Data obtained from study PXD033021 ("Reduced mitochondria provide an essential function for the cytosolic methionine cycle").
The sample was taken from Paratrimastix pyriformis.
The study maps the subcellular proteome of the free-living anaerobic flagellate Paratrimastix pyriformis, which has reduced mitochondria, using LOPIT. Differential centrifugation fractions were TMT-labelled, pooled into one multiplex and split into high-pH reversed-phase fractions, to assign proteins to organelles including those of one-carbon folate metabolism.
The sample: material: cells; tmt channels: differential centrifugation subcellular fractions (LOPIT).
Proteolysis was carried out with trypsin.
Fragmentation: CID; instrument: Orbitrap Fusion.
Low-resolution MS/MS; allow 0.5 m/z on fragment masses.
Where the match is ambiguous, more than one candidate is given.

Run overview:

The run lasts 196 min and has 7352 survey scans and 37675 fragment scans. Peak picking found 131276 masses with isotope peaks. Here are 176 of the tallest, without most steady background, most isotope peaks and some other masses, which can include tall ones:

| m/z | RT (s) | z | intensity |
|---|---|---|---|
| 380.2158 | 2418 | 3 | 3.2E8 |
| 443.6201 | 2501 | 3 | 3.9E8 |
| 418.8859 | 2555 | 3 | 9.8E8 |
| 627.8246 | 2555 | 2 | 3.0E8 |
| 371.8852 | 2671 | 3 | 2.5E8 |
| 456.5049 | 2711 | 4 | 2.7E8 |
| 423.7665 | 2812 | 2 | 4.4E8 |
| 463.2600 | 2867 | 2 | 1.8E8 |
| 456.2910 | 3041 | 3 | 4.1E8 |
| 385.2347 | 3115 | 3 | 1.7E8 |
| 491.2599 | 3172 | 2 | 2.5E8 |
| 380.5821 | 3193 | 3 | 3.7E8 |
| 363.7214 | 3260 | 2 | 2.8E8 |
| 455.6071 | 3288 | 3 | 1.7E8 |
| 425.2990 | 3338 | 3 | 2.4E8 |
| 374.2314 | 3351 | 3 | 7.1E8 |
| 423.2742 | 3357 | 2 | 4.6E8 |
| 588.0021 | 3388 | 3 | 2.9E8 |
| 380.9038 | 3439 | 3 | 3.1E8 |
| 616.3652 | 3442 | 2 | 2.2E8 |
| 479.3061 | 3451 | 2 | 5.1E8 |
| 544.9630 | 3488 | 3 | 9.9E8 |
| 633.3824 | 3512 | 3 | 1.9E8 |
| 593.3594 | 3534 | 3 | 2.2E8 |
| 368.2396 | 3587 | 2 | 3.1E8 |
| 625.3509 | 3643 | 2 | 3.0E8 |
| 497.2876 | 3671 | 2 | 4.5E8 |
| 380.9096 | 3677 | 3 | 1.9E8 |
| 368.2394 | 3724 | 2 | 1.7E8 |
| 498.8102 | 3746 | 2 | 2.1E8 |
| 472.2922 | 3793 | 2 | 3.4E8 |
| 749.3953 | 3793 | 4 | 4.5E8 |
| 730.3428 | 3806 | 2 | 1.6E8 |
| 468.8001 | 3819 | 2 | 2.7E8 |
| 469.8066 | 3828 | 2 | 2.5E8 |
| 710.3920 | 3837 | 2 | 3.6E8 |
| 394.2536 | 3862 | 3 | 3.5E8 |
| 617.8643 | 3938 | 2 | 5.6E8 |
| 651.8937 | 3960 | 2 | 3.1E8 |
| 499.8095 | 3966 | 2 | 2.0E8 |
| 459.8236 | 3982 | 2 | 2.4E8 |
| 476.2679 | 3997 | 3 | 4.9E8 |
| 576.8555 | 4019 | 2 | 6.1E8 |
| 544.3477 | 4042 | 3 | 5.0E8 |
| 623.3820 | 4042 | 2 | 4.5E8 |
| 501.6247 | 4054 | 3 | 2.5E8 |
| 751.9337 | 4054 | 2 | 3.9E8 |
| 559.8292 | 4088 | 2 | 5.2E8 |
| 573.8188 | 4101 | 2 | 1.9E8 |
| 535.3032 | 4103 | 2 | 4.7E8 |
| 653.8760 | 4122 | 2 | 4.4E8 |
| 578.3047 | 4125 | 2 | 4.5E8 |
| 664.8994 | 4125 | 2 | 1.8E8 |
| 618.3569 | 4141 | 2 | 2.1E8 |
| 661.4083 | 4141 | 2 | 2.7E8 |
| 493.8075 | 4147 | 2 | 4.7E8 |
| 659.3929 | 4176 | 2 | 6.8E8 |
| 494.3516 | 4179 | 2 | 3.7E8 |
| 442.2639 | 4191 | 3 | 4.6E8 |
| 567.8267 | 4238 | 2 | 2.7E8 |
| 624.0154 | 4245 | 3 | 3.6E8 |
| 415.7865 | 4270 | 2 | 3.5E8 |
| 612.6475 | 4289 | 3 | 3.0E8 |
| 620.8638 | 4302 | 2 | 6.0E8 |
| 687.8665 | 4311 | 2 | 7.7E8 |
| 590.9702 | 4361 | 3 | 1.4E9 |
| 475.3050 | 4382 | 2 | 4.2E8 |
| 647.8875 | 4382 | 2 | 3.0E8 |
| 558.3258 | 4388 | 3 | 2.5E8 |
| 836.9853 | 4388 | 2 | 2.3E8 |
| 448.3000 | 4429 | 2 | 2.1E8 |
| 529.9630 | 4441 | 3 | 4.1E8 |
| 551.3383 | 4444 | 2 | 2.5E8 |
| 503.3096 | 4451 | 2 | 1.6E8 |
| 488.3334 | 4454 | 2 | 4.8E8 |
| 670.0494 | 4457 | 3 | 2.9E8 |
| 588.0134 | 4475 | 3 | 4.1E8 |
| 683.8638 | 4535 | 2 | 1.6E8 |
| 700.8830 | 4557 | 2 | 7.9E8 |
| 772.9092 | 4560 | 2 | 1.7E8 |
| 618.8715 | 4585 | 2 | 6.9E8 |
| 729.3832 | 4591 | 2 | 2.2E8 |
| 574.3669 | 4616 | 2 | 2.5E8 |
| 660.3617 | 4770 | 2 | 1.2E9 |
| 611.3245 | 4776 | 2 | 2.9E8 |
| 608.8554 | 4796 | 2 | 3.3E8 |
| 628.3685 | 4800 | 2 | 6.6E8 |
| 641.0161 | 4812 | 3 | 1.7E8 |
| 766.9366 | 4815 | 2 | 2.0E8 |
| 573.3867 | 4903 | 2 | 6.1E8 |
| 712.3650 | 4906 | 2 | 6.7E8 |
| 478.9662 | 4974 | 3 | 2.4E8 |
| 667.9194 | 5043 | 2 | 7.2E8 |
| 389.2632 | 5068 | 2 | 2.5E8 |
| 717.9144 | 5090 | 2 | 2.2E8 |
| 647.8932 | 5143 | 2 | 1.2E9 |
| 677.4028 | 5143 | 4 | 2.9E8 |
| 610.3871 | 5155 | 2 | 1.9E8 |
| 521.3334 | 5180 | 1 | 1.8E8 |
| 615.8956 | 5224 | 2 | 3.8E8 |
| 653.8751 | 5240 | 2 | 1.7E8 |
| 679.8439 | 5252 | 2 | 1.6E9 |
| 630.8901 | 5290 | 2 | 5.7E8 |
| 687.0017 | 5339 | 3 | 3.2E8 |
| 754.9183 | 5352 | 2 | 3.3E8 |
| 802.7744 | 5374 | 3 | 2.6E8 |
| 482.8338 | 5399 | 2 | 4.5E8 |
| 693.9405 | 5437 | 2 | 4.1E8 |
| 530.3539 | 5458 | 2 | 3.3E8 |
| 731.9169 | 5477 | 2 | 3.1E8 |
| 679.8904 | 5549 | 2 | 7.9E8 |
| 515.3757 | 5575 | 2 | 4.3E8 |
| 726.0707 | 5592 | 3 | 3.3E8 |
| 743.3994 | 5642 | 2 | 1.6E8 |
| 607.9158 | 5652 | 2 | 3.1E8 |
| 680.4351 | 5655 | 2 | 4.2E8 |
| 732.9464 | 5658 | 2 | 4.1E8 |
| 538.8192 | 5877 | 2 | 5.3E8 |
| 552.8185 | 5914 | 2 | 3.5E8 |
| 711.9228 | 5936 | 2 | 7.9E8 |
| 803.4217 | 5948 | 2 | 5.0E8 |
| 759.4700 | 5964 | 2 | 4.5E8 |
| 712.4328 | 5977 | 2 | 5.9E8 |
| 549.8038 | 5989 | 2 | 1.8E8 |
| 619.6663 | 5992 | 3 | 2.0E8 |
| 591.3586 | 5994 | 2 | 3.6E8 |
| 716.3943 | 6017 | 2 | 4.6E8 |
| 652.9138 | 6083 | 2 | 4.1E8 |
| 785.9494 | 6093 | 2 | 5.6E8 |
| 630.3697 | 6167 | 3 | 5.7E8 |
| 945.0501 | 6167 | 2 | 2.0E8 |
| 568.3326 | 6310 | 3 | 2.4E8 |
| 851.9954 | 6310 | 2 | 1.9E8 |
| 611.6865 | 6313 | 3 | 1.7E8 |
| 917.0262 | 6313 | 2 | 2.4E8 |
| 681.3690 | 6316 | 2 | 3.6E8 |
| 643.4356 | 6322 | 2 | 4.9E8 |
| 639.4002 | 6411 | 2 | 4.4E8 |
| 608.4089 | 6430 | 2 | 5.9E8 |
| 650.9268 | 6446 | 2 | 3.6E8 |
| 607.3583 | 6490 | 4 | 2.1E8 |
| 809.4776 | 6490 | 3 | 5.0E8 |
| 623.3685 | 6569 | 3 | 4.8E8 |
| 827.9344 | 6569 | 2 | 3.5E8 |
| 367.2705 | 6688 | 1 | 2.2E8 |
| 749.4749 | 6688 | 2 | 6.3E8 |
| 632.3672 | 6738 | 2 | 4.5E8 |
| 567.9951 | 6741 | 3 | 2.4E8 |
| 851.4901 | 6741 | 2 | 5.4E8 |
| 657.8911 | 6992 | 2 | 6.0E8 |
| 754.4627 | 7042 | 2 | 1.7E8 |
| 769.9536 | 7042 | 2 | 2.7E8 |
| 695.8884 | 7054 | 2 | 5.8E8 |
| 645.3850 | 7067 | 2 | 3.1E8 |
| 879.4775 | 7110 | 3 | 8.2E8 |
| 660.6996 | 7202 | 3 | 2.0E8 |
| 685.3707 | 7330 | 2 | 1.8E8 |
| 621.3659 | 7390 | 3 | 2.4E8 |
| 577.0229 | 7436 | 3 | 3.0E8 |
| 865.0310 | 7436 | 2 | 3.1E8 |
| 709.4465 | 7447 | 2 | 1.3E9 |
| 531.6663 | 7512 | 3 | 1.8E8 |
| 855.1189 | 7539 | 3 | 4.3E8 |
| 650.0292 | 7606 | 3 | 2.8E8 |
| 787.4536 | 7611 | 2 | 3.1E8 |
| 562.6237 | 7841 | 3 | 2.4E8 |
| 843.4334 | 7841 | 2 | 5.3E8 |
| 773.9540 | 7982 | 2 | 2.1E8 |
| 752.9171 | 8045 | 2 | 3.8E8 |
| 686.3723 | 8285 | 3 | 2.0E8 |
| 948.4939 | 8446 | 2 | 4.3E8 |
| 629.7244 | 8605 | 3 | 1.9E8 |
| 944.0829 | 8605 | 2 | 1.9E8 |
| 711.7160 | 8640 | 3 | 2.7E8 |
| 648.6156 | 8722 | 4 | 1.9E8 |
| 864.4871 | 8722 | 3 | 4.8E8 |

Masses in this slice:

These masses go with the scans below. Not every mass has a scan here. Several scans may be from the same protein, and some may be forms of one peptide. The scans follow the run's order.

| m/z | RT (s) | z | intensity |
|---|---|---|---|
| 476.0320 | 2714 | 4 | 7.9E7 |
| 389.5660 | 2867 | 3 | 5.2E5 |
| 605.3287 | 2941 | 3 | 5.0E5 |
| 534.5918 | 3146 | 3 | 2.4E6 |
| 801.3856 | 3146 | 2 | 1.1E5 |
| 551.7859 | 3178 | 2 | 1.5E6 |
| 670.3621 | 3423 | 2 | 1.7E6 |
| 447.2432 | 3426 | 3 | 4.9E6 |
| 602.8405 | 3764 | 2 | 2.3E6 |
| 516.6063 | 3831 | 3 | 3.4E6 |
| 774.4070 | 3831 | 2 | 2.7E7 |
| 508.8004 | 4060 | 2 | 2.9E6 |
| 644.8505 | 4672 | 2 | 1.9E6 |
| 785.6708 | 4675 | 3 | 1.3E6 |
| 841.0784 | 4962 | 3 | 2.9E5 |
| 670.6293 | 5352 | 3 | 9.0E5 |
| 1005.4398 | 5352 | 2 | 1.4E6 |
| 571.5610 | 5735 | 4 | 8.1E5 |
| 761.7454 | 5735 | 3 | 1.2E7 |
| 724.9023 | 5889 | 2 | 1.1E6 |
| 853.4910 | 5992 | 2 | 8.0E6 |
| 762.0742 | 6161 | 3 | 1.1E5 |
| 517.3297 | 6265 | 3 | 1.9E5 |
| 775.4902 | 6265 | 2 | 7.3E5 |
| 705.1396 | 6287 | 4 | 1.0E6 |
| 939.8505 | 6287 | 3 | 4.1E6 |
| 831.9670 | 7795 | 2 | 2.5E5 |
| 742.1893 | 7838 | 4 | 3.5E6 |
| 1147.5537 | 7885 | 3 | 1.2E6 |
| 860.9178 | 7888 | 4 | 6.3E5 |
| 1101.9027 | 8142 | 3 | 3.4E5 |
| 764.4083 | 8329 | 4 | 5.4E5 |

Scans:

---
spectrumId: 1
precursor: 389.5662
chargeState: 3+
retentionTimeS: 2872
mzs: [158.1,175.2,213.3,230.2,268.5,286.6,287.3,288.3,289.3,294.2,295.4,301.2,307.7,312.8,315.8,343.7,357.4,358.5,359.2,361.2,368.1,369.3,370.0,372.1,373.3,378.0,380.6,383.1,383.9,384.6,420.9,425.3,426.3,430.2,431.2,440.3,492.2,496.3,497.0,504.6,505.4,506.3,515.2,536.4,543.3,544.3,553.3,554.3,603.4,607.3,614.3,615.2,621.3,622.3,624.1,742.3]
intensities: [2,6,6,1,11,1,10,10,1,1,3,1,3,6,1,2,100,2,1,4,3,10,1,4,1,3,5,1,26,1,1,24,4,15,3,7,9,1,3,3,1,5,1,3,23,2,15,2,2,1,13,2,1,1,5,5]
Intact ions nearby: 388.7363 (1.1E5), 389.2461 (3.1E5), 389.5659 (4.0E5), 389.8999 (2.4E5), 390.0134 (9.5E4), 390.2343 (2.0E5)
Marked peaks: p-H2O+++ (383.9); y3 (425.3); b3 (543.3); y4 (553.3); b2 (430.2); b4 (614.3); y6++ (369.3); b6++ (440.3); y1 (175.2); y3++ (213.3); y5++ (312.8); b5 (742.3); y3 isotope (426.3); b4++ (307.7); b7++ (497.0); b2 isotope (431.2); b3 isotope (544.3); b4 isotope (615.2); y4 isotope (554.3)
Peptide: (+229.16)-AELAQHIR, confident, 99%
Source protein: Uncharacterized protein (PAPYR_7877, A0ABQ8UD93)

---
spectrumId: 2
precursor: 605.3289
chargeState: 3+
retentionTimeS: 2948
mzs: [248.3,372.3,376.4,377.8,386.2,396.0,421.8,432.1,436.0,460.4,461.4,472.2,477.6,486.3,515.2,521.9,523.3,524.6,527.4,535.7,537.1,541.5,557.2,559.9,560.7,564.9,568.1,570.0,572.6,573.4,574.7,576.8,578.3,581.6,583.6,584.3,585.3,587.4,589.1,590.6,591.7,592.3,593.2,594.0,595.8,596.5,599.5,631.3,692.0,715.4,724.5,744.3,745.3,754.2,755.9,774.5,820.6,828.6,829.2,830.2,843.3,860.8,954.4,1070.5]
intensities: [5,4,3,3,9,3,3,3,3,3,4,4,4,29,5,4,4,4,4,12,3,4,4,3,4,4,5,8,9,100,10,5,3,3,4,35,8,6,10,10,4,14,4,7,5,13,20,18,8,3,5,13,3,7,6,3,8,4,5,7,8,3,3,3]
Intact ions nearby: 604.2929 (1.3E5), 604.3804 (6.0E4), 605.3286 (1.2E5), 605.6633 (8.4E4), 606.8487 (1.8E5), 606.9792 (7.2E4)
Marked peaks: b7++ (486.3); p-H2O+++ (599.5); y5 (631.3); b9++ (592.3); y6 (744.3); b8++ (535.7); b1 (386.2); y7 (843.3); b11++ (692.0); b12++ (755.9); y6 isotope (745.3); b8 (1070.5); y3 (432.1)
Peptide: (+229.16)-RAQGEAEVLAQQER, confident, 99%
Source protein: Rab proteins geranylgeranyltransferase component A (PAPYR_4445, A0ABQ8UKE3)

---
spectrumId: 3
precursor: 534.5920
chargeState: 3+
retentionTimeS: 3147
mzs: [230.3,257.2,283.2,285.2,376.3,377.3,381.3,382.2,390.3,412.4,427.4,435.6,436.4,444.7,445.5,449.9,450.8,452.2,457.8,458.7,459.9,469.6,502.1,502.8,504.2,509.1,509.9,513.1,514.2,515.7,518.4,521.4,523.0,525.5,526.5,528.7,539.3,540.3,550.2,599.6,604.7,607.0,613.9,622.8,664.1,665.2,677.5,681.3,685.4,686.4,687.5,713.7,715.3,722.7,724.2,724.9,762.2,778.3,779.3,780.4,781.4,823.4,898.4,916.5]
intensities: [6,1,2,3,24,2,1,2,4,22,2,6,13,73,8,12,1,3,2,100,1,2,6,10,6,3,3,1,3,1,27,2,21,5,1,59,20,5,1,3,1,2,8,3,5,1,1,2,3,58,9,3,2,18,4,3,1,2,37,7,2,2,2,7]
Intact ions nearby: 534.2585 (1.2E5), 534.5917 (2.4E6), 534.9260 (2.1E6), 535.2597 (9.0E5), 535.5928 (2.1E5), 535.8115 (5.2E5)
Marked peaks: b5++ (458.7); p-H2O+++ (528.7); y3 (686.4); b4 (779.3); y1 (376.3); y4++ (412.4); y2 (539.3); b5-H2O++ (449.9); y3 isotope (687.5); b7++ (613.9); b5 (916.5); b4 isotope (780.4); y2 isotope (540.3); b3 (664.1); y2-H2O (521.4); y1 isotope (377.3); b3 isotope (665.2)
Peptide: (+229.16)-C(+57.02)C(+57.02)NDHFYK(+229.16), confident, 99%
Source protein: Tenascin (PAPYR_951, A0ABQ8UT77)

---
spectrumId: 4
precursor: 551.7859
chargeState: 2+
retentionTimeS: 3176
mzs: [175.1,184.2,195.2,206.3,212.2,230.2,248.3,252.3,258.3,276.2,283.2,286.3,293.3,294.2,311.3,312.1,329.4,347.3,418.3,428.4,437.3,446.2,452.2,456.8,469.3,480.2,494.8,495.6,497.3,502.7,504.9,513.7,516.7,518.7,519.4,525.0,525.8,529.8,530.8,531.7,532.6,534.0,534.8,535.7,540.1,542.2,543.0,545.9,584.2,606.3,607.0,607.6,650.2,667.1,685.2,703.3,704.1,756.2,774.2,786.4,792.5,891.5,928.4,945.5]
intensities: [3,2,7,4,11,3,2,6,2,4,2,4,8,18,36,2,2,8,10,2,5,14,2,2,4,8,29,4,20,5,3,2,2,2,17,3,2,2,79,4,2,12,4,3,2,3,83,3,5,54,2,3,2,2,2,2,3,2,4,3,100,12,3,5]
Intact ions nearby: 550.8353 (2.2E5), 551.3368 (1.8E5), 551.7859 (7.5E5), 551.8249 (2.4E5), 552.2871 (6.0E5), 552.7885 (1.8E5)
Marked peaks: y7 (792.5); p-H2O++ (543.0); y6 (606.3); b3 (311.3); y9++ (494.8); b4 (497.3); b3-NH3 (294.2); y5 (519.4); y8++ (446.2); y8 (891.5); b2 (212.2); y4 (418.3); b4-NH3 (480.2); y3 (347.3); b3-H2O (293.3); b2-NH3 (195.2); b5 (584.2); a4 (469.3); y2 (276.2); b9 (928.4); y1 (175.1); b6 (685.2); a2 (184.2)
Peptide: NPVWSTAATR, confident, 99%
Source protein: Tenascin (PAPYR_951, A0ABQ8UT77)

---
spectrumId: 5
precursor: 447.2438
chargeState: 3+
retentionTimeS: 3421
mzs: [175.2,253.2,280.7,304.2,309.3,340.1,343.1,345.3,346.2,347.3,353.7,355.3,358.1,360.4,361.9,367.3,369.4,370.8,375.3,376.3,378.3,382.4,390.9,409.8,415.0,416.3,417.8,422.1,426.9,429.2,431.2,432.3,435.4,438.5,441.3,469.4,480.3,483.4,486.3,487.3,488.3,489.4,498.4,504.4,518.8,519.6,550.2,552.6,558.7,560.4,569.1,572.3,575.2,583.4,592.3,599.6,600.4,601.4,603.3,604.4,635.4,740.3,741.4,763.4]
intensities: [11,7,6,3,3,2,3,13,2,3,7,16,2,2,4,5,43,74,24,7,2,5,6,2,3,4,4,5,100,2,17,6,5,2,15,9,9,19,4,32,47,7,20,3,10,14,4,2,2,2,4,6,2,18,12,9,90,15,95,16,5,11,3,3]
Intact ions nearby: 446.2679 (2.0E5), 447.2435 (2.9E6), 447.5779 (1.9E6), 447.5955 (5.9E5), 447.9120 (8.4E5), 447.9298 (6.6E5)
Marked peaks: b6++ (426.9); y5 (603.3); b4 (600.4); y6++ (370.8); y4 (488.3); b5++ (369.4); b3 (487.3); y3 (375.3); y9++ (498.4); b7++ (483.4); b9++ (583.4); y5 isotope (604.4); p-H2O+++ (441.3); b4 isotope (601.4); b1 (345.3); y6 (740.3); y1 (175.2); b8++ (518.8); y3 isotope (376.3); y4 isotope (489.4); b2 (416.3); y2 (304.2); y6 isotope (741.4)
Peptide: (+229.16)-DAALHDIAER, confident, 99%
Source protein: TPR-like protein (PAPYR_1346, A0ABQ8USR8)

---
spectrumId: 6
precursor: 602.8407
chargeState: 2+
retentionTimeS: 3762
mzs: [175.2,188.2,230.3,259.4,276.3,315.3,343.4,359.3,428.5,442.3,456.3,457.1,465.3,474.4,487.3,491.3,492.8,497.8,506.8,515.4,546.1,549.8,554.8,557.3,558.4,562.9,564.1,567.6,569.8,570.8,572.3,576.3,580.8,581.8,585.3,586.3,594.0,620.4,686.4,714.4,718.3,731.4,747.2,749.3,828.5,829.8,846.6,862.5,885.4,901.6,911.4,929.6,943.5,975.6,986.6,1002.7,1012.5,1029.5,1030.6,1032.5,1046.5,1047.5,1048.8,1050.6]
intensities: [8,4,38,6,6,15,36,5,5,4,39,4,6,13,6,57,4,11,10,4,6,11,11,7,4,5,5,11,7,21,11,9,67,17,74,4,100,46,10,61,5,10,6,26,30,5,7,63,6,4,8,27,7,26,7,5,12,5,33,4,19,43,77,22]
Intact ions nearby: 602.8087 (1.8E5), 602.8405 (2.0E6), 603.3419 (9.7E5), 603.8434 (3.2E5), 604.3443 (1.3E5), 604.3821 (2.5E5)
Marked peaks: p-H2O++ (594.0); b3 (585.3); y7 (862.5); b4 (714.4); y4 (491.3); y5 (620.4); b2 (456.3); b1 (343.4); b7 (1030.6); b5 (828.5); b6 (929.6); y6 (749.3); a1 (315.3); b7-H2O (1012.5); y6-H2O (731.4); y1 (175.2); y2 (276.3); a2 (428.5); y3-H2O (359.3); a7 (1002.7); b3 isotope (586.3); a6 (901.6)
Peptide: (+229.16)-LLEENTTR, confident, 99%
Source protein: IQ calmodulin-binding motif protein (PAPYR_3315, A0ABQ8UPU4)

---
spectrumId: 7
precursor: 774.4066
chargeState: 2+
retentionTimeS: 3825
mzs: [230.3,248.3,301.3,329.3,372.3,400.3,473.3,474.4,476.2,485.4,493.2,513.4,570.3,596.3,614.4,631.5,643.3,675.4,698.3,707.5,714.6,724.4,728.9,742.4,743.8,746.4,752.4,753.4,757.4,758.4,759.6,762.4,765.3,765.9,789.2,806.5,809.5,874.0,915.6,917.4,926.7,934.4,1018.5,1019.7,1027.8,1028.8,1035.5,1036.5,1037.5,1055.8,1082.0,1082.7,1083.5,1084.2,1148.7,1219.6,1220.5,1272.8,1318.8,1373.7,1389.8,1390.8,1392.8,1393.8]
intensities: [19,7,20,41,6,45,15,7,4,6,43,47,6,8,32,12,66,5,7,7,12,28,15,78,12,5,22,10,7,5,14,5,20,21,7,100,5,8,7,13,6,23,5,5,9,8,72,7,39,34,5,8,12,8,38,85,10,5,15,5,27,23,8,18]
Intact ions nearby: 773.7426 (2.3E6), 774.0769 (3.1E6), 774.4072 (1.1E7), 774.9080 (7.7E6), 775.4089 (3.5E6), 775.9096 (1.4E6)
Marked peaks: y7 (806.5); y11 (1219.6); b5 (742.4); y9 (1035.5); b3 (513.4); b2 (400.3); y4 (493.2); b1 (329.3); b8-H2O (1037.5); y10 (1148.7); b8 (1055.8); b4 (614.4); b5-H2O (724.4); y8 (934.4); p-H2O++ (765.3); a1 (301.3); y8-NH3 (917.4); a5 (714.6); y11 isotope (1220.5); y9 isotope (1036.5); a3 (485.4); a2 (372.3); b7 (926.7); b11 (1373.7); y9-NH3 (1018.5); b10 (1272.8); y4-NH3 (476.2)
Peptide: (+229.16)-VALTQPSEGC(+57.02)TR, confident, 99%
Source protein: Tenascin (PAPYR_951, A0ABQ8UT77)

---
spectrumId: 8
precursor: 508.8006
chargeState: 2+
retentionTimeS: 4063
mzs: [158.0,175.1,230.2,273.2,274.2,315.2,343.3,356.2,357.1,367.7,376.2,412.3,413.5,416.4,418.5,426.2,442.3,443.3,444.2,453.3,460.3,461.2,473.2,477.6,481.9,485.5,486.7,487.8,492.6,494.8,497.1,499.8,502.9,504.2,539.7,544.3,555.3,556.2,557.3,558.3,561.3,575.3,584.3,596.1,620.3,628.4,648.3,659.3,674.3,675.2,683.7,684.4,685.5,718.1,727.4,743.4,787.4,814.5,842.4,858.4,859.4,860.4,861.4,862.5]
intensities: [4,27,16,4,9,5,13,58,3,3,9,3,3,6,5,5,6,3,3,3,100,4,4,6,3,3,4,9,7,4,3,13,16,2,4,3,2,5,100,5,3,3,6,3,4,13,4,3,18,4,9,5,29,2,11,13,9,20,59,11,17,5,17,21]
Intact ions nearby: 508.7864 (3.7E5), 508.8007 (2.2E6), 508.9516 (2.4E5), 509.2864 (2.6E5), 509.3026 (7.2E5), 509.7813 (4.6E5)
Marked peaks: b3 (557.3); y4 (460.3); b6 (842.4); y1 (175.1); a6 (814.5); y6 (674.3); b1 (343.3); b5 (743.4); p-H2O++ (499.8); y2 (274.2); a1 (315.2); y6 isotope (675.2); y4 isotope (461.2); y5 (575.3)
Peptide: (+229.16)-LVDDAVR, probable, 95%
Source protein: Uncharacterized protein (PAPYR_7877, A0ABQ8UD93)

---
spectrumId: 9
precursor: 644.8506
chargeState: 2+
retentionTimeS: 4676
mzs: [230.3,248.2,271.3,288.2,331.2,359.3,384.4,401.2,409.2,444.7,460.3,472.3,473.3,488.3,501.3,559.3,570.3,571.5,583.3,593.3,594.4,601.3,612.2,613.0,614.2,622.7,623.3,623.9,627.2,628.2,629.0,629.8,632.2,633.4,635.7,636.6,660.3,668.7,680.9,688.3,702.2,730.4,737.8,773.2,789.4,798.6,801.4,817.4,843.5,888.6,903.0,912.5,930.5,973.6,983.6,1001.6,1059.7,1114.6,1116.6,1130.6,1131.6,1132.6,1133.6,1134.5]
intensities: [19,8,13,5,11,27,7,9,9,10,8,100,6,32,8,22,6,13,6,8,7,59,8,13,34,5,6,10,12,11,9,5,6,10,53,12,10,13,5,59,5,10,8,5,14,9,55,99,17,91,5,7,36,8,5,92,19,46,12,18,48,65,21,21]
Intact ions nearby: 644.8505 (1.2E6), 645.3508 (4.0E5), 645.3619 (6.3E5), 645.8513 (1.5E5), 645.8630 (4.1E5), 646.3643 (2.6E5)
Marked peaks: y4 (472.3); b5 (817.4); b7 (1001.6); b4 (688.3); y5 (601.3); y7 (801.4); p-H2O++ (635.7); b8 (1114.6); y8 (930.5); b2 (488.3); b1 (359.3); b3 (559.3); a1 (331.2); y6 (730.4); a4 (660.3); y3 or y7++ (401.2); a2 (460.3); a7 (973.6); y3-NH3 (384.4); y8-H2O (912.5); y5-H2O (583.3); y4 isotope (473.3); b7-H2O (983.6); y2 (288.2)
Peptide: (+229.16)-EEAEEALLR, confident, 99%
Source protein: IQ calmodulin-binding motif protein (PAPYR_3315, A0ABQ8UPU4)

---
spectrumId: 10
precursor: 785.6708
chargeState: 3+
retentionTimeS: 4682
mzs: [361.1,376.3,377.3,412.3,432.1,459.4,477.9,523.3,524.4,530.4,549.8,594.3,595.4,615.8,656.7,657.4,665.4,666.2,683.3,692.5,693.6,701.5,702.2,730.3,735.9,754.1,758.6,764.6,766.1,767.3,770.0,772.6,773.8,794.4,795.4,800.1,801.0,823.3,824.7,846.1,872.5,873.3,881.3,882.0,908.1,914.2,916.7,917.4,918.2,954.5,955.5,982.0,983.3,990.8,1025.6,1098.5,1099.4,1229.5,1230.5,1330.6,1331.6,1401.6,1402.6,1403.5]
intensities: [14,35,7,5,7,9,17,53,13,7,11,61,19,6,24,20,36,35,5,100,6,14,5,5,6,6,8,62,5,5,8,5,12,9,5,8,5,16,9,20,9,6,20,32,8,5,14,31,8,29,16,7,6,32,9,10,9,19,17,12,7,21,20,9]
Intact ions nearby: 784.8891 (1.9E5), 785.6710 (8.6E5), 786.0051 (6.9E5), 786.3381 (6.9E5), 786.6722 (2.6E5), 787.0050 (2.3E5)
Marked peaks: b10-H2O++ or b4 (692.5); y3 (594.3); y2 (523.3); y4 (665.4); y1 (376.3); b15++ (990.8); y6 (954.5); b9-H2O++ (656.7); b10 (1401.6); b12++ (846.1); b13++ (881.3); b10 isotope (1402.6); y3 isotope (595.4); b8 (1229.5); b8 isotope (1230.5); y6++ (477.9); y6 isotope (955.5); b5 or y12-H2O++ (823.3); b14++ (916.7); b10++ (701.5); y2 isotope (524.4); b9 (1330.6); b7++ (549.8); b7 (1098.5); b13-H2O++ (872.5); y7 (1025.6); y5 (794.4); b9 isotope (1331.6); y1 isotope (377.3); b6 (983.3)
Peptide: (+229.16)-STC(+57.02)NMC(+57.02)DMTAC(+57.02)EAAM(+15.99)K(+229.16), confident, 99%
Source protein: Tenascin (PAPYR_951, A0ABQ8UT77)

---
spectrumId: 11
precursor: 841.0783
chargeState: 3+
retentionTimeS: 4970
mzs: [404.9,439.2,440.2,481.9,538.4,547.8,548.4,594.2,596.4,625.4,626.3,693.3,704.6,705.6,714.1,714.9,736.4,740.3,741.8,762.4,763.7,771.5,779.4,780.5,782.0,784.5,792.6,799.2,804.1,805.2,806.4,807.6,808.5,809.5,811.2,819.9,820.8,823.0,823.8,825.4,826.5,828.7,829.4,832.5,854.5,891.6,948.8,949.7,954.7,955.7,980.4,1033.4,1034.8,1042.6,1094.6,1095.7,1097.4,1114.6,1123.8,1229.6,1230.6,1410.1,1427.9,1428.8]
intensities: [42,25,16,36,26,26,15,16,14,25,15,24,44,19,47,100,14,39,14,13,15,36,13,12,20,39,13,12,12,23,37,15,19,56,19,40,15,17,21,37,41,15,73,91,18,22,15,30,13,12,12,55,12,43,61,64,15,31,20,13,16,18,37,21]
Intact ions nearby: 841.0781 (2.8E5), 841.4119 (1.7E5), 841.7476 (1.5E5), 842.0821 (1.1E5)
Marked peaks: b8 (1094.6); y12++ (714.1); b11++ (704.6); b5++ (404.9); y6 (740.3); b12++ (784.5); y12 (1427.9); y13++ (771.5); y9 (1114.6); b8++ (547.8); y4 (538.4); y3 (439.2); y5 (625.4); b4 (693.3); b14++ (891.6); y12 isotope (1428.8); b18++ (1123.8); b5 (808.5); b9++ (596.4); y10 (1229.6); y8 (954.7); b7 (980.4)
Peptide: (+229.16)-HQVVDATNPTDC(+57.02)TLDSVYTR, confident, 99%
Source protein: Tenascin (PAPYR_951, A0ABQ8UT77)

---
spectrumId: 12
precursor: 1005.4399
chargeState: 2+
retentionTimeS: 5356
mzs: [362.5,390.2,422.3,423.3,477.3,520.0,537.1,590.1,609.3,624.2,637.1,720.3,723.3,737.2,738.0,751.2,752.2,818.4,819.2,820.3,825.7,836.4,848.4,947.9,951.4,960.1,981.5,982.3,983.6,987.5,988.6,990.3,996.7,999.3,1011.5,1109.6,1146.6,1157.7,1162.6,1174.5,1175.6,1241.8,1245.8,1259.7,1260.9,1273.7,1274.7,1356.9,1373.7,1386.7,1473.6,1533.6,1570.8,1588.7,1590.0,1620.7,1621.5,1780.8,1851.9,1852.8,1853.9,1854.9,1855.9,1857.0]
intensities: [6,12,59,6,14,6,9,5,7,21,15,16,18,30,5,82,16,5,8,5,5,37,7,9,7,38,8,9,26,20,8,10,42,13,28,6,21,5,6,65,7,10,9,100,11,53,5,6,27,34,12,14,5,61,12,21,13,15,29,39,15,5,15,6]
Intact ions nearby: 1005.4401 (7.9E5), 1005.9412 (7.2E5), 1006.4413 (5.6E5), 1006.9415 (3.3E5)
Marked peaks: y10 (1259.7); b4 (751.2); b7 (1174.5); b11 (1588.7); y3 (422.3); b8 (1273.7); p-H2O++ (996.7); y7 (836.4); b9 (1386.7); y6 (737.2); b6 (1011.5); y11 (1373.7); a6 (983.6); y5 (624.2); a7 (1146.6); y13 (1620.7); a4 (723.3); b4 isotope (752.2); y6-NH3 (720.3); b3 (637.1); b2 (477.3); y12 (1533.6); y8 (999.3); b1 (390.2); b10 (1473.6); y4 (537.1); y8-H2O (981.5); b7 isotope (1175.6); b5 (848.4); a3 (609.3); y9 (1162.6); y4-NH3 (520.0); y3 isotope (423.3); a1 (362.5); b8 isotope (1274.7); b11-H2O (1570.8); y7-H2O (818.4)
Peptide: (+229.16)-C(+57.02)SC(+57.02)NPYYVLSDC(+57.02)SR, confident, 99%
Source protein: Tenascin (PAPYR_951, A0ABQ8UT77)

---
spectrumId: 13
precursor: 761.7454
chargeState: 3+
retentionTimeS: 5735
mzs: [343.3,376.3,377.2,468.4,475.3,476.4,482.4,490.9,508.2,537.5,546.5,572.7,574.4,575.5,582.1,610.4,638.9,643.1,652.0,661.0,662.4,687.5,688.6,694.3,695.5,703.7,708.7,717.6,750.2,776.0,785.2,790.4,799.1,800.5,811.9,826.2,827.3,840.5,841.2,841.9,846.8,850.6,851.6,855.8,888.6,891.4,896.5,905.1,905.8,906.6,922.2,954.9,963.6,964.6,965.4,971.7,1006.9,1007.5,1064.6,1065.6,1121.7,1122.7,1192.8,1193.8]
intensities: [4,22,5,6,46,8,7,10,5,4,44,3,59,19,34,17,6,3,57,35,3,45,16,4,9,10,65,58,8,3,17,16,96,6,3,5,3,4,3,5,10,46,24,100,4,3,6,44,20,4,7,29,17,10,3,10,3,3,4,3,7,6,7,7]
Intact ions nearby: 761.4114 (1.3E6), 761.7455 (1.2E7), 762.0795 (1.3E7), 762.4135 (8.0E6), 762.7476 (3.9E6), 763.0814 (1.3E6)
Marked peaks: b13++ (855.8); b12++ (799.1); y3 (574.4); b11++ (717.6); b10-H2O++ or y10-H2O++ (652.0); y5 (850.6); y2 (475.3); y4 (687.5); b7++ (546.5); b14++ (905.1); b10++ or y10++ (661.0); b8++ (582.1); b15++ (954.9); y5 isotope (851.6); y1 (376.3); y3 isotope (575.5); b9++ (610.4); y6 (963.6); y4 isotope (688.6); y6 isotope (964.6); b13-H2O++ or b13-NH3++ (846.8); y2 isotope (476.4); y8 (1121.7); y9 (1192.8); b2 (508.2); y1 isotope (377.2); b5 (826.2); y14++ (888.6); b5 isotope (827.3)
Peptide: (+229.16)-YDTC(+57.02)GHQAGTLYIVVK(+229.16), confident, 99%
Source protein: Tenascin (PAPYR_951, A0ABQ8UT77)

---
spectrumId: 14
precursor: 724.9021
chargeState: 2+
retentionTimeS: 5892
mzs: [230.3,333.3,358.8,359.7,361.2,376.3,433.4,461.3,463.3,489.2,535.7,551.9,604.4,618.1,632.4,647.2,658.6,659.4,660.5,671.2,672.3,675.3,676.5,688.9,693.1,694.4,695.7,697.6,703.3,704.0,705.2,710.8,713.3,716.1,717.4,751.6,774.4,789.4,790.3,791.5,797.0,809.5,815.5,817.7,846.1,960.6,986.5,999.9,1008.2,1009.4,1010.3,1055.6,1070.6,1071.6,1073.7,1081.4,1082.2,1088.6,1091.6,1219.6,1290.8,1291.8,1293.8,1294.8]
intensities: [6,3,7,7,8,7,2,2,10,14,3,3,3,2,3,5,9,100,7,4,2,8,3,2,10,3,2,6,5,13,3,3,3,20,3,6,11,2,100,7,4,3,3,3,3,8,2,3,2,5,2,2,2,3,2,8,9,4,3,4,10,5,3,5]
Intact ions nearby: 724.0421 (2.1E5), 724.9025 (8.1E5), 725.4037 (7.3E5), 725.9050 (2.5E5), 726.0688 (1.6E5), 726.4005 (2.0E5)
Marked peaks: b4 (790.3); y4 (659.4); p-H2O++ (716.1); b2 (489.2); y5 (774.4); y2 (463.3); b3 (675.3); b1 (361.2); y6 (960.6); y1 (376.3); y4 isotope (660.5); b4 isotope (791.5); y7 (1088.6); y7-NH3 (1071.6); a1 (333.3); b6 (986.5); y7-H2O (1070.6); a2 (461.3)
Peptide: (+229.16)-MQWDPVSK(+229.16), confident, 99%
Source protein: Tenascin (PAPYR_951, A0ABQ8UT77)

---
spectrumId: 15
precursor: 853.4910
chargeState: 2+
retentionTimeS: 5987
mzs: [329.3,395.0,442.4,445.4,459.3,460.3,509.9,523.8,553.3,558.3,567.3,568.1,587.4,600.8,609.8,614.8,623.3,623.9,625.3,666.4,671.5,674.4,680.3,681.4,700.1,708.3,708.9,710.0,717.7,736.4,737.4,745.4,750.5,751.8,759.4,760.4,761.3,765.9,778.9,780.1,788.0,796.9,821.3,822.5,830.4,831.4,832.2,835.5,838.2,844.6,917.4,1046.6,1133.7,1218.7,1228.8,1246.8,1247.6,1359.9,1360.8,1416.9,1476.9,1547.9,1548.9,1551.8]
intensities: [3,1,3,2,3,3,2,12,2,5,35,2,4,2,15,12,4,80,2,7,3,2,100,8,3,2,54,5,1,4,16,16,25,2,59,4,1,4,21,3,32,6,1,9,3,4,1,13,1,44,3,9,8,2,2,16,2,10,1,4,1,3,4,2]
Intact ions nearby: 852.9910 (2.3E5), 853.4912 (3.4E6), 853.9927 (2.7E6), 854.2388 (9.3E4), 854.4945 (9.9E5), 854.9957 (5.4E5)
Marked peaks: b8++ (680.3); b7++ (623.9); b10++ (759.4); b9++ (708.9); p-H2O++ (844.6); b6++ (567.3); b11++ (788.0); b10-H2O++ (750.5); b7 (1246.8); b8 (1359.9); b5 (1046.6); b6 (1133.7); b1 (587.4); b9 (1416.9); y4-H2O (329.3); y5-H2O (442.4); b7-H2O (1228.8); b8 isotope (1360.8)
Peptide: (+229.16)-K(+229.16)SNEESLLGTGL, confident, 99%
Source protein: Tenascin (PAPYR_951, A0ABQ8UT77)

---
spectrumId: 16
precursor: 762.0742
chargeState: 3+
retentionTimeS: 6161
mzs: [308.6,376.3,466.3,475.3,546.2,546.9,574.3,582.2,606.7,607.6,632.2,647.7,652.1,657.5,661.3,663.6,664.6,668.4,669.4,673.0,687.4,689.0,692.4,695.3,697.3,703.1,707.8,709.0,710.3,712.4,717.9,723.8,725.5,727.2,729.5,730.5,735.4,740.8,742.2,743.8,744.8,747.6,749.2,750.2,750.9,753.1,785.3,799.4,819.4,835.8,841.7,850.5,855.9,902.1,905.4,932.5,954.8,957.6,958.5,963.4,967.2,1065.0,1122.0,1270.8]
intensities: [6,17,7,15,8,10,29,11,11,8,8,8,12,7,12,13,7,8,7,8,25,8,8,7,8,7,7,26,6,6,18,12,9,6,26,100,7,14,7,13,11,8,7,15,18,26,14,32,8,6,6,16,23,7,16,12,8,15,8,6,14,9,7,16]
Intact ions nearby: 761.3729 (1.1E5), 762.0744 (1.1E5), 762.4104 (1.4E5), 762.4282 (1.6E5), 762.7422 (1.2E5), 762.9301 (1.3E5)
Compared with scan 13, this peptide measures about 0.99 Da heavier. Recurring here: that scan's b13++, b14++, b15++, y1, y2, y3, y4 and y5.
Marked peaks: b12++ (799.4); y3 (574.3); b11-H2O++ (709.0); y4 (687.4); b13++ (855.9); b11++ (717.9); y1 (376.3); b14++ (905.4); y5 (850.5); y2 (475.3); b10++ or y10++ (661.3); b8++ (582.2); b7++ (546.9); b15++ (954.8); b6 (963.4)
Peptide: (+229.16)-YDTC(+57.02)GHQ(+0.98)AGTLYIVVK(+229.16), likely, 80%
Source protein: Tenascin (PAPYR_951, A0ABQ8UT77), if the peptide is right

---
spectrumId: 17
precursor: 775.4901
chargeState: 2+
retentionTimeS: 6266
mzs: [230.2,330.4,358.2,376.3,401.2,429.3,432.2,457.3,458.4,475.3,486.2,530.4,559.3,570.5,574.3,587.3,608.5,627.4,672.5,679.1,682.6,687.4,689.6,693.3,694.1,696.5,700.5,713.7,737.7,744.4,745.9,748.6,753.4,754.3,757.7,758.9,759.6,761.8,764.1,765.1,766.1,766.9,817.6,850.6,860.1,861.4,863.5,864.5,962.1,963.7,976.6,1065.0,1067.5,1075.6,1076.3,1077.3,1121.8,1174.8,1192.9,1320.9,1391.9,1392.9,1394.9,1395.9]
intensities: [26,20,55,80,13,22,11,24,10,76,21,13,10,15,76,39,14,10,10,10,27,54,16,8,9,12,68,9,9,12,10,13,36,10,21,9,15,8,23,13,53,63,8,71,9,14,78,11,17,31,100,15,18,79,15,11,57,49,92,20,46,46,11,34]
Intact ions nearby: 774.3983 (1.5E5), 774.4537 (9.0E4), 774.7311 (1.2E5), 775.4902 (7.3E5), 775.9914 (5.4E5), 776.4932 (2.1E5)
Compared with scan 13, the neutral mass is about 733.25 Da lighter. Recurring here: scan 13's y1, y2, y3, y4, y5, y6, y8 and y9.
Marked peaks: b7 (976.6); y9 (1192.9); y1 (376.3); b8 (1075.6); b6 (863.5); y2 (475.3); y3 (574.3); y5 (850.6); b5 (700.5); p-H2O++ (766.9); y8 (1121.8); b1 (358.2); y4 (687.4); b9 (1174.8); b4 (587.3); y6 (963.7); y2-H2O (457.3); b2 (429.3); b3 (486.2); a1 (330.4); a2 (401.2); b6 isotope (864.5); a4 (559.3); a5 (672.5)
Peptide: (+229.16)-QAGTLYIVVK(+229.16), confident, 99%
Source protein: Tenascin (PAPYR_951, A0ABQ8UT77)

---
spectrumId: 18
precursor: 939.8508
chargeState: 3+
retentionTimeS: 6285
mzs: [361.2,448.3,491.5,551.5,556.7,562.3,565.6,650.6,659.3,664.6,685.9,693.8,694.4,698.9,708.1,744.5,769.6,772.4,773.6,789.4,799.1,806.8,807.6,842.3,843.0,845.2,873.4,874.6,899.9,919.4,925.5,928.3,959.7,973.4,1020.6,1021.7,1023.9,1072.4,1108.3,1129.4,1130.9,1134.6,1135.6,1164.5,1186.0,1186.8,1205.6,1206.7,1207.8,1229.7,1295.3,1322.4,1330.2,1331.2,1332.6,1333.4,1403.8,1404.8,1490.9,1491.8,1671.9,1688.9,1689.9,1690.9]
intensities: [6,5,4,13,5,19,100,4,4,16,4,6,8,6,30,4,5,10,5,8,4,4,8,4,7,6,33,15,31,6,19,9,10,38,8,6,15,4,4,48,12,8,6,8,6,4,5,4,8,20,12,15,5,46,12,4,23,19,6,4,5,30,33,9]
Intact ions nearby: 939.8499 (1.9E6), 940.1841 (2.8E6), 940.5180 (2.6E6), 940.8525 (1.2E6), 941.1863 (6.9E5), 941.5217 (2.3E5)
Marked peaks: b6++ (565.6); b14++ (973.4); y16 isotope (1689.9); y8 (873.4); b13++ (899.9); b9++ (708.1); y16 (1688.9); y13 (1403.8); b3 (562.3); y13 isotope (1404.8); b8++ (664.6); y8 isotope (874.6); y17++ (1023.9); b21++ (1322.4); b5 (772.4); y9 (1020.6); b19++ (1207.8); y10 (1134.6); y10 isotope (1135.6); y16++ (845.2); y14 (1490.9); b1 (361.2); y11 (1205.6); b2 (448.3); b5 isotope (773.6); y16-NH3 (1671.9); y14 isotope (1491.8); b4 (659.3); y11 isotope (1206.7); a5 (744.5)
Peptide: (+229.16)-MSNPLK(+229.16)PTSPTANFPTALSTQR, confident, 99%
Source protein: Tenascin (PAPYR_951, A0ABQ8UT77)

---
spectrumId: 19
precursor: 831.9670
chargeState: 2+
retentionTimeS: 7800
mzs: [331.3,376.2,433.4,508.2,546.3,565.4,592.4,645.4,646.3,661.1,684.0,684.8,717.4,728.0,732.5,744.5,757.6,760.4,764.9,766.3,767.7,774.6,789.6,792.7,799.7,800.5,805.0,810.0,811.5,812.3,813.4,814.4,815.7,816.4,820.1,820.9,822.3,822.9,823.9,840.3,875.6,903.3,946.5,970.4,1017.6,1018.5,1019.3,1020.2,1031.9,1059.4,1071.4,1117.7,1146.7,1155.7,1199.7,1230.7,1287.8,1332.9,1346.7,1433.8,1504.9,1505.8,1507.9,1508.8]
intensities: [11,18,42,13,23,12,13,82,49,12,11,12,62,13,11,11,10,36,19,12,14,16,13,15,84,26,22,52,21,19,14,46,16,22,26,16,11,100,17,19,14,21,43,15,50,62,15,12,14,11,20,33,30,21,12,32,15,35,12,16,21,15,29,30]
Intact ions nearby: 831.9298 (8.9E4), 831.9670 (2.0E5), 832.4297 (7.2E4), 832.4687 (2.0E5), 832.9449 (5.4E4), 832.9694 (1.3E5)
Marked peaks: p-H2O++ (822.9); y4 (645.4); b4 (717.4); b6 (1018.5); y7 (1017.6); y6 (946.5); y2 (433.4); y5 (760.4); y9 (1332.9); b7 (1117.7); b8 (1230.7); y8 (1146.7); y3 (546.3); b5 (903.3); y1 (376.2); b9 (1287.8); b6 isotope (1019.3); b1 (331.3)
Peptide: (+229.16)-TWEAWDVIGK(+229.16), confident, 99%
Source protein: Tenascin (PAPYR_951, A0ABQ8UT77)

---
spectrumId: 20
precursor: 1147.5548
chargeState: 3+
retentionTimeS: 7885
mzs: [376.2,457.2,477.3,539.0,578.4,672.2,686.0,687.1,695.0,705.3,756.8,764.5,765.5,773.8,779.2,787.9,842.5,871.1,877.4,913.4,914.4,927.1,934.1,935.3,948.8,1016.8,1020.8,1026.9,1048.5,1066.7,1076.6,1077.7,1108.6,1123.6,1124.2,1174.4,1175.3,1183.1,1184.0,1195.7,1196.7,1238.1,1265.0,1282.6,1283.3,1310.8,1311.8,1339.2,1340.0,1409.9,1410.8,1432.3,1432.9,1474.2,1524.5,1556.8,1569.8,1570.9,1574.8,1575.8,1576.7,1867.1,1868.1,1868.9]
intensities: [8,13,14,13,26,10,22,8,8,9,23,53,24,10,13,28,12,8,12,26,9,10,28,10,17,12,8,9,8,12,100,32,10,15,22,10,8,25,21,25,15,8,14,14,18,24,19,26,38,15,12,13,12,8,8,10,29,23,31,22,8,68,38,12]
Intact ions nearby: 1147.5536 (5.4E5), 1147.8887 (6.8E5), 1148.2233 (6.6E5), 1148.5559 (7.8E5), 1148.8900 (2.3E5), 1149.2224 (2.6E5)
Marked peaks: b7 (1076.6); y14 (1867.1); y4 (764.5); y14 isotope (1868.1); b11 (1574.8); y11 (1569.8); y14++ (934.1); b11++ (787.9); b6 (913.4); b21++ (1339.2); y3 (578.4); y18++ (1183.1); y8 (1195.7); y4 isotope (765.5); y9 (1310.8); y11 isotope (1570.9); b11 isotope (1575.8); y9 isotope (1311.8); y8 isotope (1196.7); b17++ (1123.6); y10 (1409.9); b20++ (1282.6); a2 or y2 (477.3); y19++ (1265.0); b22++ (1432.3); b7++ (539.0); b6++ (457.2); b5 (842.5); b15++ (1016.8); y10 isotope (1410.8); b11-H2O (1556.8); y7 (1108.6); y15++ or y24-H2O+++ (1026.9); b6 isotope (914.4); b4 (705.3); b13-H2O++ (871.1); b19-H2O++ (1238.1); y1 (376.2); b24-H2O++ (1524.5); a7 (1048.5); b10++ (695.0)
Peptide: (+229.16)-DC(+57.02)VTHAYPNTWPSLC(+57.02)VDSC(+57.02)ALWTTK(+229.16), confident, 99%
Source protein: Tenascin (PAPYR_951, A0ABQ8UT77)

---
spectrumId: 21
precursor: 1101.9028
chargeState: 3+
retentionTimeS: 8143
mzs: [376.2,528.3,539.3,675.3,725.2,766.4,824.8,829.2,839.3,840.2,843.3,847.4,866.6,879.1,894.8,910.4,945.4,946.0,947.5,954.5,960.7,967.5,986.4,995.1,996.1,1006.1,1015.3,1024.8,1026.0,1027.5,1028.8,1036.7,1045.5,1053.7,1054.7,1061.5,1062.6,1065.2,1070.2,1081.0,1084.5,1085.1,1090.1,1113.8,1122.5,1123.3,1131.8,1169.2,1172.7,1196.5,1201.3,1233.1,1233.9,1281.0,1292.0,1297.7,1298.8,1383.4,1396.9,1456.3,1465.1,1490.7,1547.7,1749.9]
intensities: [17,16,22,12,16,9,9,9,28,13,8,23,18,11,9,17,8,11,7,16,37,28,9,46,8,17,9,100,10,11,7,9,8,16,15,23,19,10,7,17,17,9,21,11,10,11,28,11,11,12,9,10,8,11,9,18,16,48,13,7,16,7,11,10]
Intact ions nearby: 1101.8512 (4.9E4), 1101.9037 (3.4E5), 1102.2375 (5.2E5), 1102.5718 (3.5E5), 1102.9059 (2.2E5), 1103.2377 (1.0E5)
Marked peaks: y7 (1024.8); b25++ (1383.4); b17-H2O++ (995.1); b7 (960.7); y4 (839.3); b20-H2O++ (1131.8); y6 (967.5); b8 (1061.5); b6 (847.4); y2 (539.3); b8 isotope (1062.6); b14-H2O++ (866.6); y10 (1297.7); y5 (910.4); y1 (376.2); y3 (725.2); b26++ (1465.1); b16++ (954.5); b3 (528.3); y10 isotope (1298.8); y4 isotope (840.2); y11 (1396.9); b4 (675.3); y9 (1196.5); b12 (1547.7); b21++ (1169.2); y15++ (879.1); y20++ (1172.7); b23++ (1233.1); b14 (1749.9); y18++ (1065.2); b13++ (824.8); b16-H2O++ (945.4); b18-H2O++ (1045.5)
Peptide: (+229.16)-NLAFTALTNDQQ(+0.98)TTGTVTTAGGANWYK(+229.16), unlikely, 35%; alternatively (+229.16)-NLAFTALTN(+0.98)DQQTTGTVTTAGGANWYK(+229.16), unlikely, 35%; alternatively (+229.16)-NLAFTALTNDQ(+0.98)QTTGTVTTAGGANWYK(+229.16), unlikely, 25%
The site of the modification is ambiguous.
Source protein: Tenascin (PAPYR_951, A0ABQ8UT77)

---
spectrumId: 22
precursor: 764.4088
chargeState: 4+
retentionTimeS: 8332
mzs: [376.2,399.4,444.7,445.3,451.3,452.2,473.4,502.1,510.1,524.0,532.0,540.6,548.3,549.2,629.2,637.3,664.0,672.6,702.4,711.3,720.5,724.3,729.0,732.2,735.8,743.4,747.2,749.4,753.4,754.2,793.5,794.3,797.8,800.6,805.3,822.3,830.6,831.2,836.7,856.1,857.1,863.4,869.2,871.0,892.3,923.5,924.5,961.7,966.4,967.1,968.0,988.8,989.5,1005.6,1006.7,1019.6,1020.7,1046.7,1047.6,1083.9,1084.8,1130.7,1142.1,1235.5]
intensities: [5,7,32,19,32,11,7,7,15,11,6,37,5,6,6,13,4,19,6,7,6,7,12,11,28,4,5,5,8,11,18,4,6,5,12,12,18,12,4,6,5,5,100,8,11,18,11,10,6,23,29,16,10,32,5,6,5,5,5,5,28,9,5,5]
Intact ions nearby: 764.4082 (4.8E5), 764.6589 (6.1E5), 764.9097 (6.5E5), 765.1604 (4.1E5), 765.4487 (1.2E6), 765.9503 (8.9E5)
Marked peaks: b19+++ (869.2); y8++ (540.6); y3 (451.3); b3++ (444.7); y12++ (735.8); b8++ (672.6); y7 (923.5); b10++ (793.5); b18+++ (830.6); b14++ (988.8); b7++ (637.3); b9++ (729.0); b11++ (822.3); y3 isotope (452.2); b5++ (524.0); y15++ (892.3); y7 isotope (924.5); b4++ (473.4); y4-H2O (548.3); b5 (1046.7)
Peptide: (+229.16)-K(+229.16)WDGTPEALEGFADRPFLDYLR, confident, 99%
Source protein: Rab proteins geranylgeranyltransferase component A (PAPYR_4445, A0ABQ8UKE3)

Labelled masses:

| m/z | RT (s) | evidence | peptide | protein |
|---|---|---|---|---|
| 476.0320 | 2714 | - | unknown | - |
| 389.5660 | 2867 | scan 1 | (+229.16)-AELAQHIR | Uncharacterized protein (A0ABQ8UD93) |
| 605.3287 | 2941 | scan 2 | (+229.16)-RAQGEAEVLAQQER | Rab proteins geranylgeranyltransferase component A (A0ABQ8UKE3) |
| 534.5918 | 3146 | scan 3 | (+229.16)-C(+57.02)C(+57.02)NDHFYK(+229.16) | Tenascin (A0ABQ8UT77) |
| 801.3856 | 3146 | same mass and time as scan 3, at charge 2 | (+229.16)-C(+57.02)C(+57.02)NDHFYK(+229.16) | Tenascin (A0ABQ8UT77) |
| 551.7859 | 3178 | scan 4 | NPVWSTAATR | Tenascin (A0ABQ8UT77) |
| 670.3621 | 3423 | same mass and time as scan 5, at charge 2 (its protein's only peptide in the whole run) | (+229.16)-DAALHDIAER | TPR-like protein (A0ABQ8USR8) (rests on one peptide) |
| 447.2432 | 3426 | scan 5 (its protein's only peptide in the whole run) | (+229.16)-DAALHDIAER | TPR-like protein (A0ABQ8USR8) (rests on one peptide) |
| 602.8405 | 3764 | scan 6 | (+229.16)-LLEENTTR | IQ calmodulin-binding motif protein (A0ABQ8UPU4) |
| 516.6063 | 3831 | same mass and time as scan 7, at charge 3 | (+229.16)-VALTQPSEGC(+57.02)TR | Tenascin (A0ABQ8UT77) |
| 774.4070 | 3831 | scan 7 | (+229.16)-VALTQPSEGC(+57.02)TR | Tenascin (A0ABQ8UT77) |
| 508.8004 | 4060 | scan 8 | (+229.16)-LVDDAVR | Uncharacterized protein (A0ABQ8UD93) |
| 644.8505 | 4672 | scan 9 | (+229.16)-EEAEEALLR | IQ calmodulin-binding motif protein (A0ABQ8UPU4) |
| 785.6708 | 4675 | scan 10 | (+229.16)-STC(+57.02)NMC(+57.02)DMTAC(+57.02)EAAM(+15.99)K(+229.16) | Tenascin (A0ABQ8UT77) |
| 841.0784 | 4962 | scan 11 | (+229.16)-HQVVDATNPTDC(+57.02)TLDSVYTR | Tenascin (A0ABQ8UT77) |
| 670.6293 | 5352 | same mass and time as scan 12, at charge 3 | (+229.16)-C(+57.02)SC(+57.02)NPYYVLSDC(+57.02)SR | Tenascin (A0ABQ8UT77) |
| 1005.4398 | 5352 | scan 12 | (+229.16)-C(+57.02)SC(+57.02)NPYYVLSDC(+57.02)SR | Tenascin (A0ABQ8UT77) |
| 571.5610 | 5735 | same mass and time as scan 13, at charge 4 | (+229.16)-YDTC(+57.02)GHQAGTLYIVVK(+229.16) | Tenascin (A0ABQ8UT77) |
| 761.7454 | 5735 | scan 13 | (+229.16)-YDTC(+57.02)GHQAGTLYIVVK(+229.16) | Tenascin (A0ABQ8UT77) |
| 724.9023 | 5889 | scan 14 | (+229.16)-MQWDPVSK(+229.16) | Tenascin (A0ABQ8UT77) |
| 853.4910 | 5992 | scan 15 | (+229.16)-K(+229.16)SNEESLLGTGL | Tenascin (A0ABQ8UT77) |
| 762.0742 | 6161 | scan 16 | (+229.16)-YDTC(+57.02)GHQ(+0.98)AGTLYIVVK(+229.16) (uncertain) | Tenascin (A0ABQ8UT77), if the peptide is right |
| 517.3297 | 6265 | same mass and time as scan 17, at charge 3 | (+229.16)-QAGTLYIVVK(+229.16) | Tenascin (A0ABQ8UT77) |
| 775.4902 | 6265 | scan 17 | (+229.16)-QAGTLYIVVK(+229.16) | Tenascin (A0ABQ8UT77) |
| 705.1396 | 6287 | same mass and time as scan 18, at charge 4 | (+229.16)-MSNPLK(+229.16)PTSPTANFPTALSTQR | Tenascin (A0ABQ8UT77) |
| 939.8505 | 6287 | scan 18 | (+229.16)-MSNPLK(+229.16)PTSPTANFPTALSTQR | Tenascin (A0ABQ8UT77) |
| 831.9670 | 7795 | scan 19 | (+229.16)-TWEAWDVIGK(+229.16) | Tenascin (A0ABQ8UT77) |
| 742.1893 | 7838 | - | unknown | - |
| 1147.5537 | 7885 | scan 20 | (+229.16)-DC(+57.02)VTHAYPNTWPSLC(+57.02)VDSC(+57.02)ALWTTK(+229.16) | Tenascin (A0ABQ8UT77) |
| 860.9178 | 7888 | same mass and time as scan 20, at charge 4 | (+229.16)-DC(+57.02)VTHAYPNTWPSLC(+57.02)VDSC(+57.02)ALWTTK(+229.16) | Tenascin (A0ABQ8UT77) |
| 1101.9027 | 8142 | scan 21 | (+229.16)-NLAFTALTNDQQ(+0.98)TTGTVTTAGGANWYK(+229.16) (site uncertain) | Tenascin (A0ABQ8UT77) |
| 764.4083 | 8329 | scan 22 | (+229.16)-K(+229.16)WDGTPEALEGFADRPFLDYLR | Rab proteins geranylgeranyltransferase component A (A0ABQ8UKE3) |

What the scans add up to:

- Scans 1 and 8: 2 peptides of Uncharacterized protein (PAPYR_7877, A0ABQ8UD93). These scans cover residues 772-778 and 870-877 of its 1860 residues.
- Scans 2 and 22: 2 peptides of Rab proteins geranylgeranyltransferase component A (PAPYR_4445, A0ABQ8UKE3). These scans cover residues 173-194 and 300-313 of its 877 residues.
- Scans 3, 4, 7, 10, 11, 12, 13, 14, 15, 17, 18, 19, 20 and 21: 14 peptides of Tenascin (PAPYR_951, A0ABQ8UT77). These scans cover residues 2187-2198, 2206-2250, 2452-2477, 2736-2762, 3018-3033, 3055-3072, 3156-3169, 3284-3291 and 3541-3574 of its 3574 residues. Scan 16 may belong here too.
- Scans 6 and 9: 2 peptides of IQ calmodulin-binding motif protein (PAPYR_3315, A0ABQ8UPU4). These scans cover residues 737-753 of its 789 residues.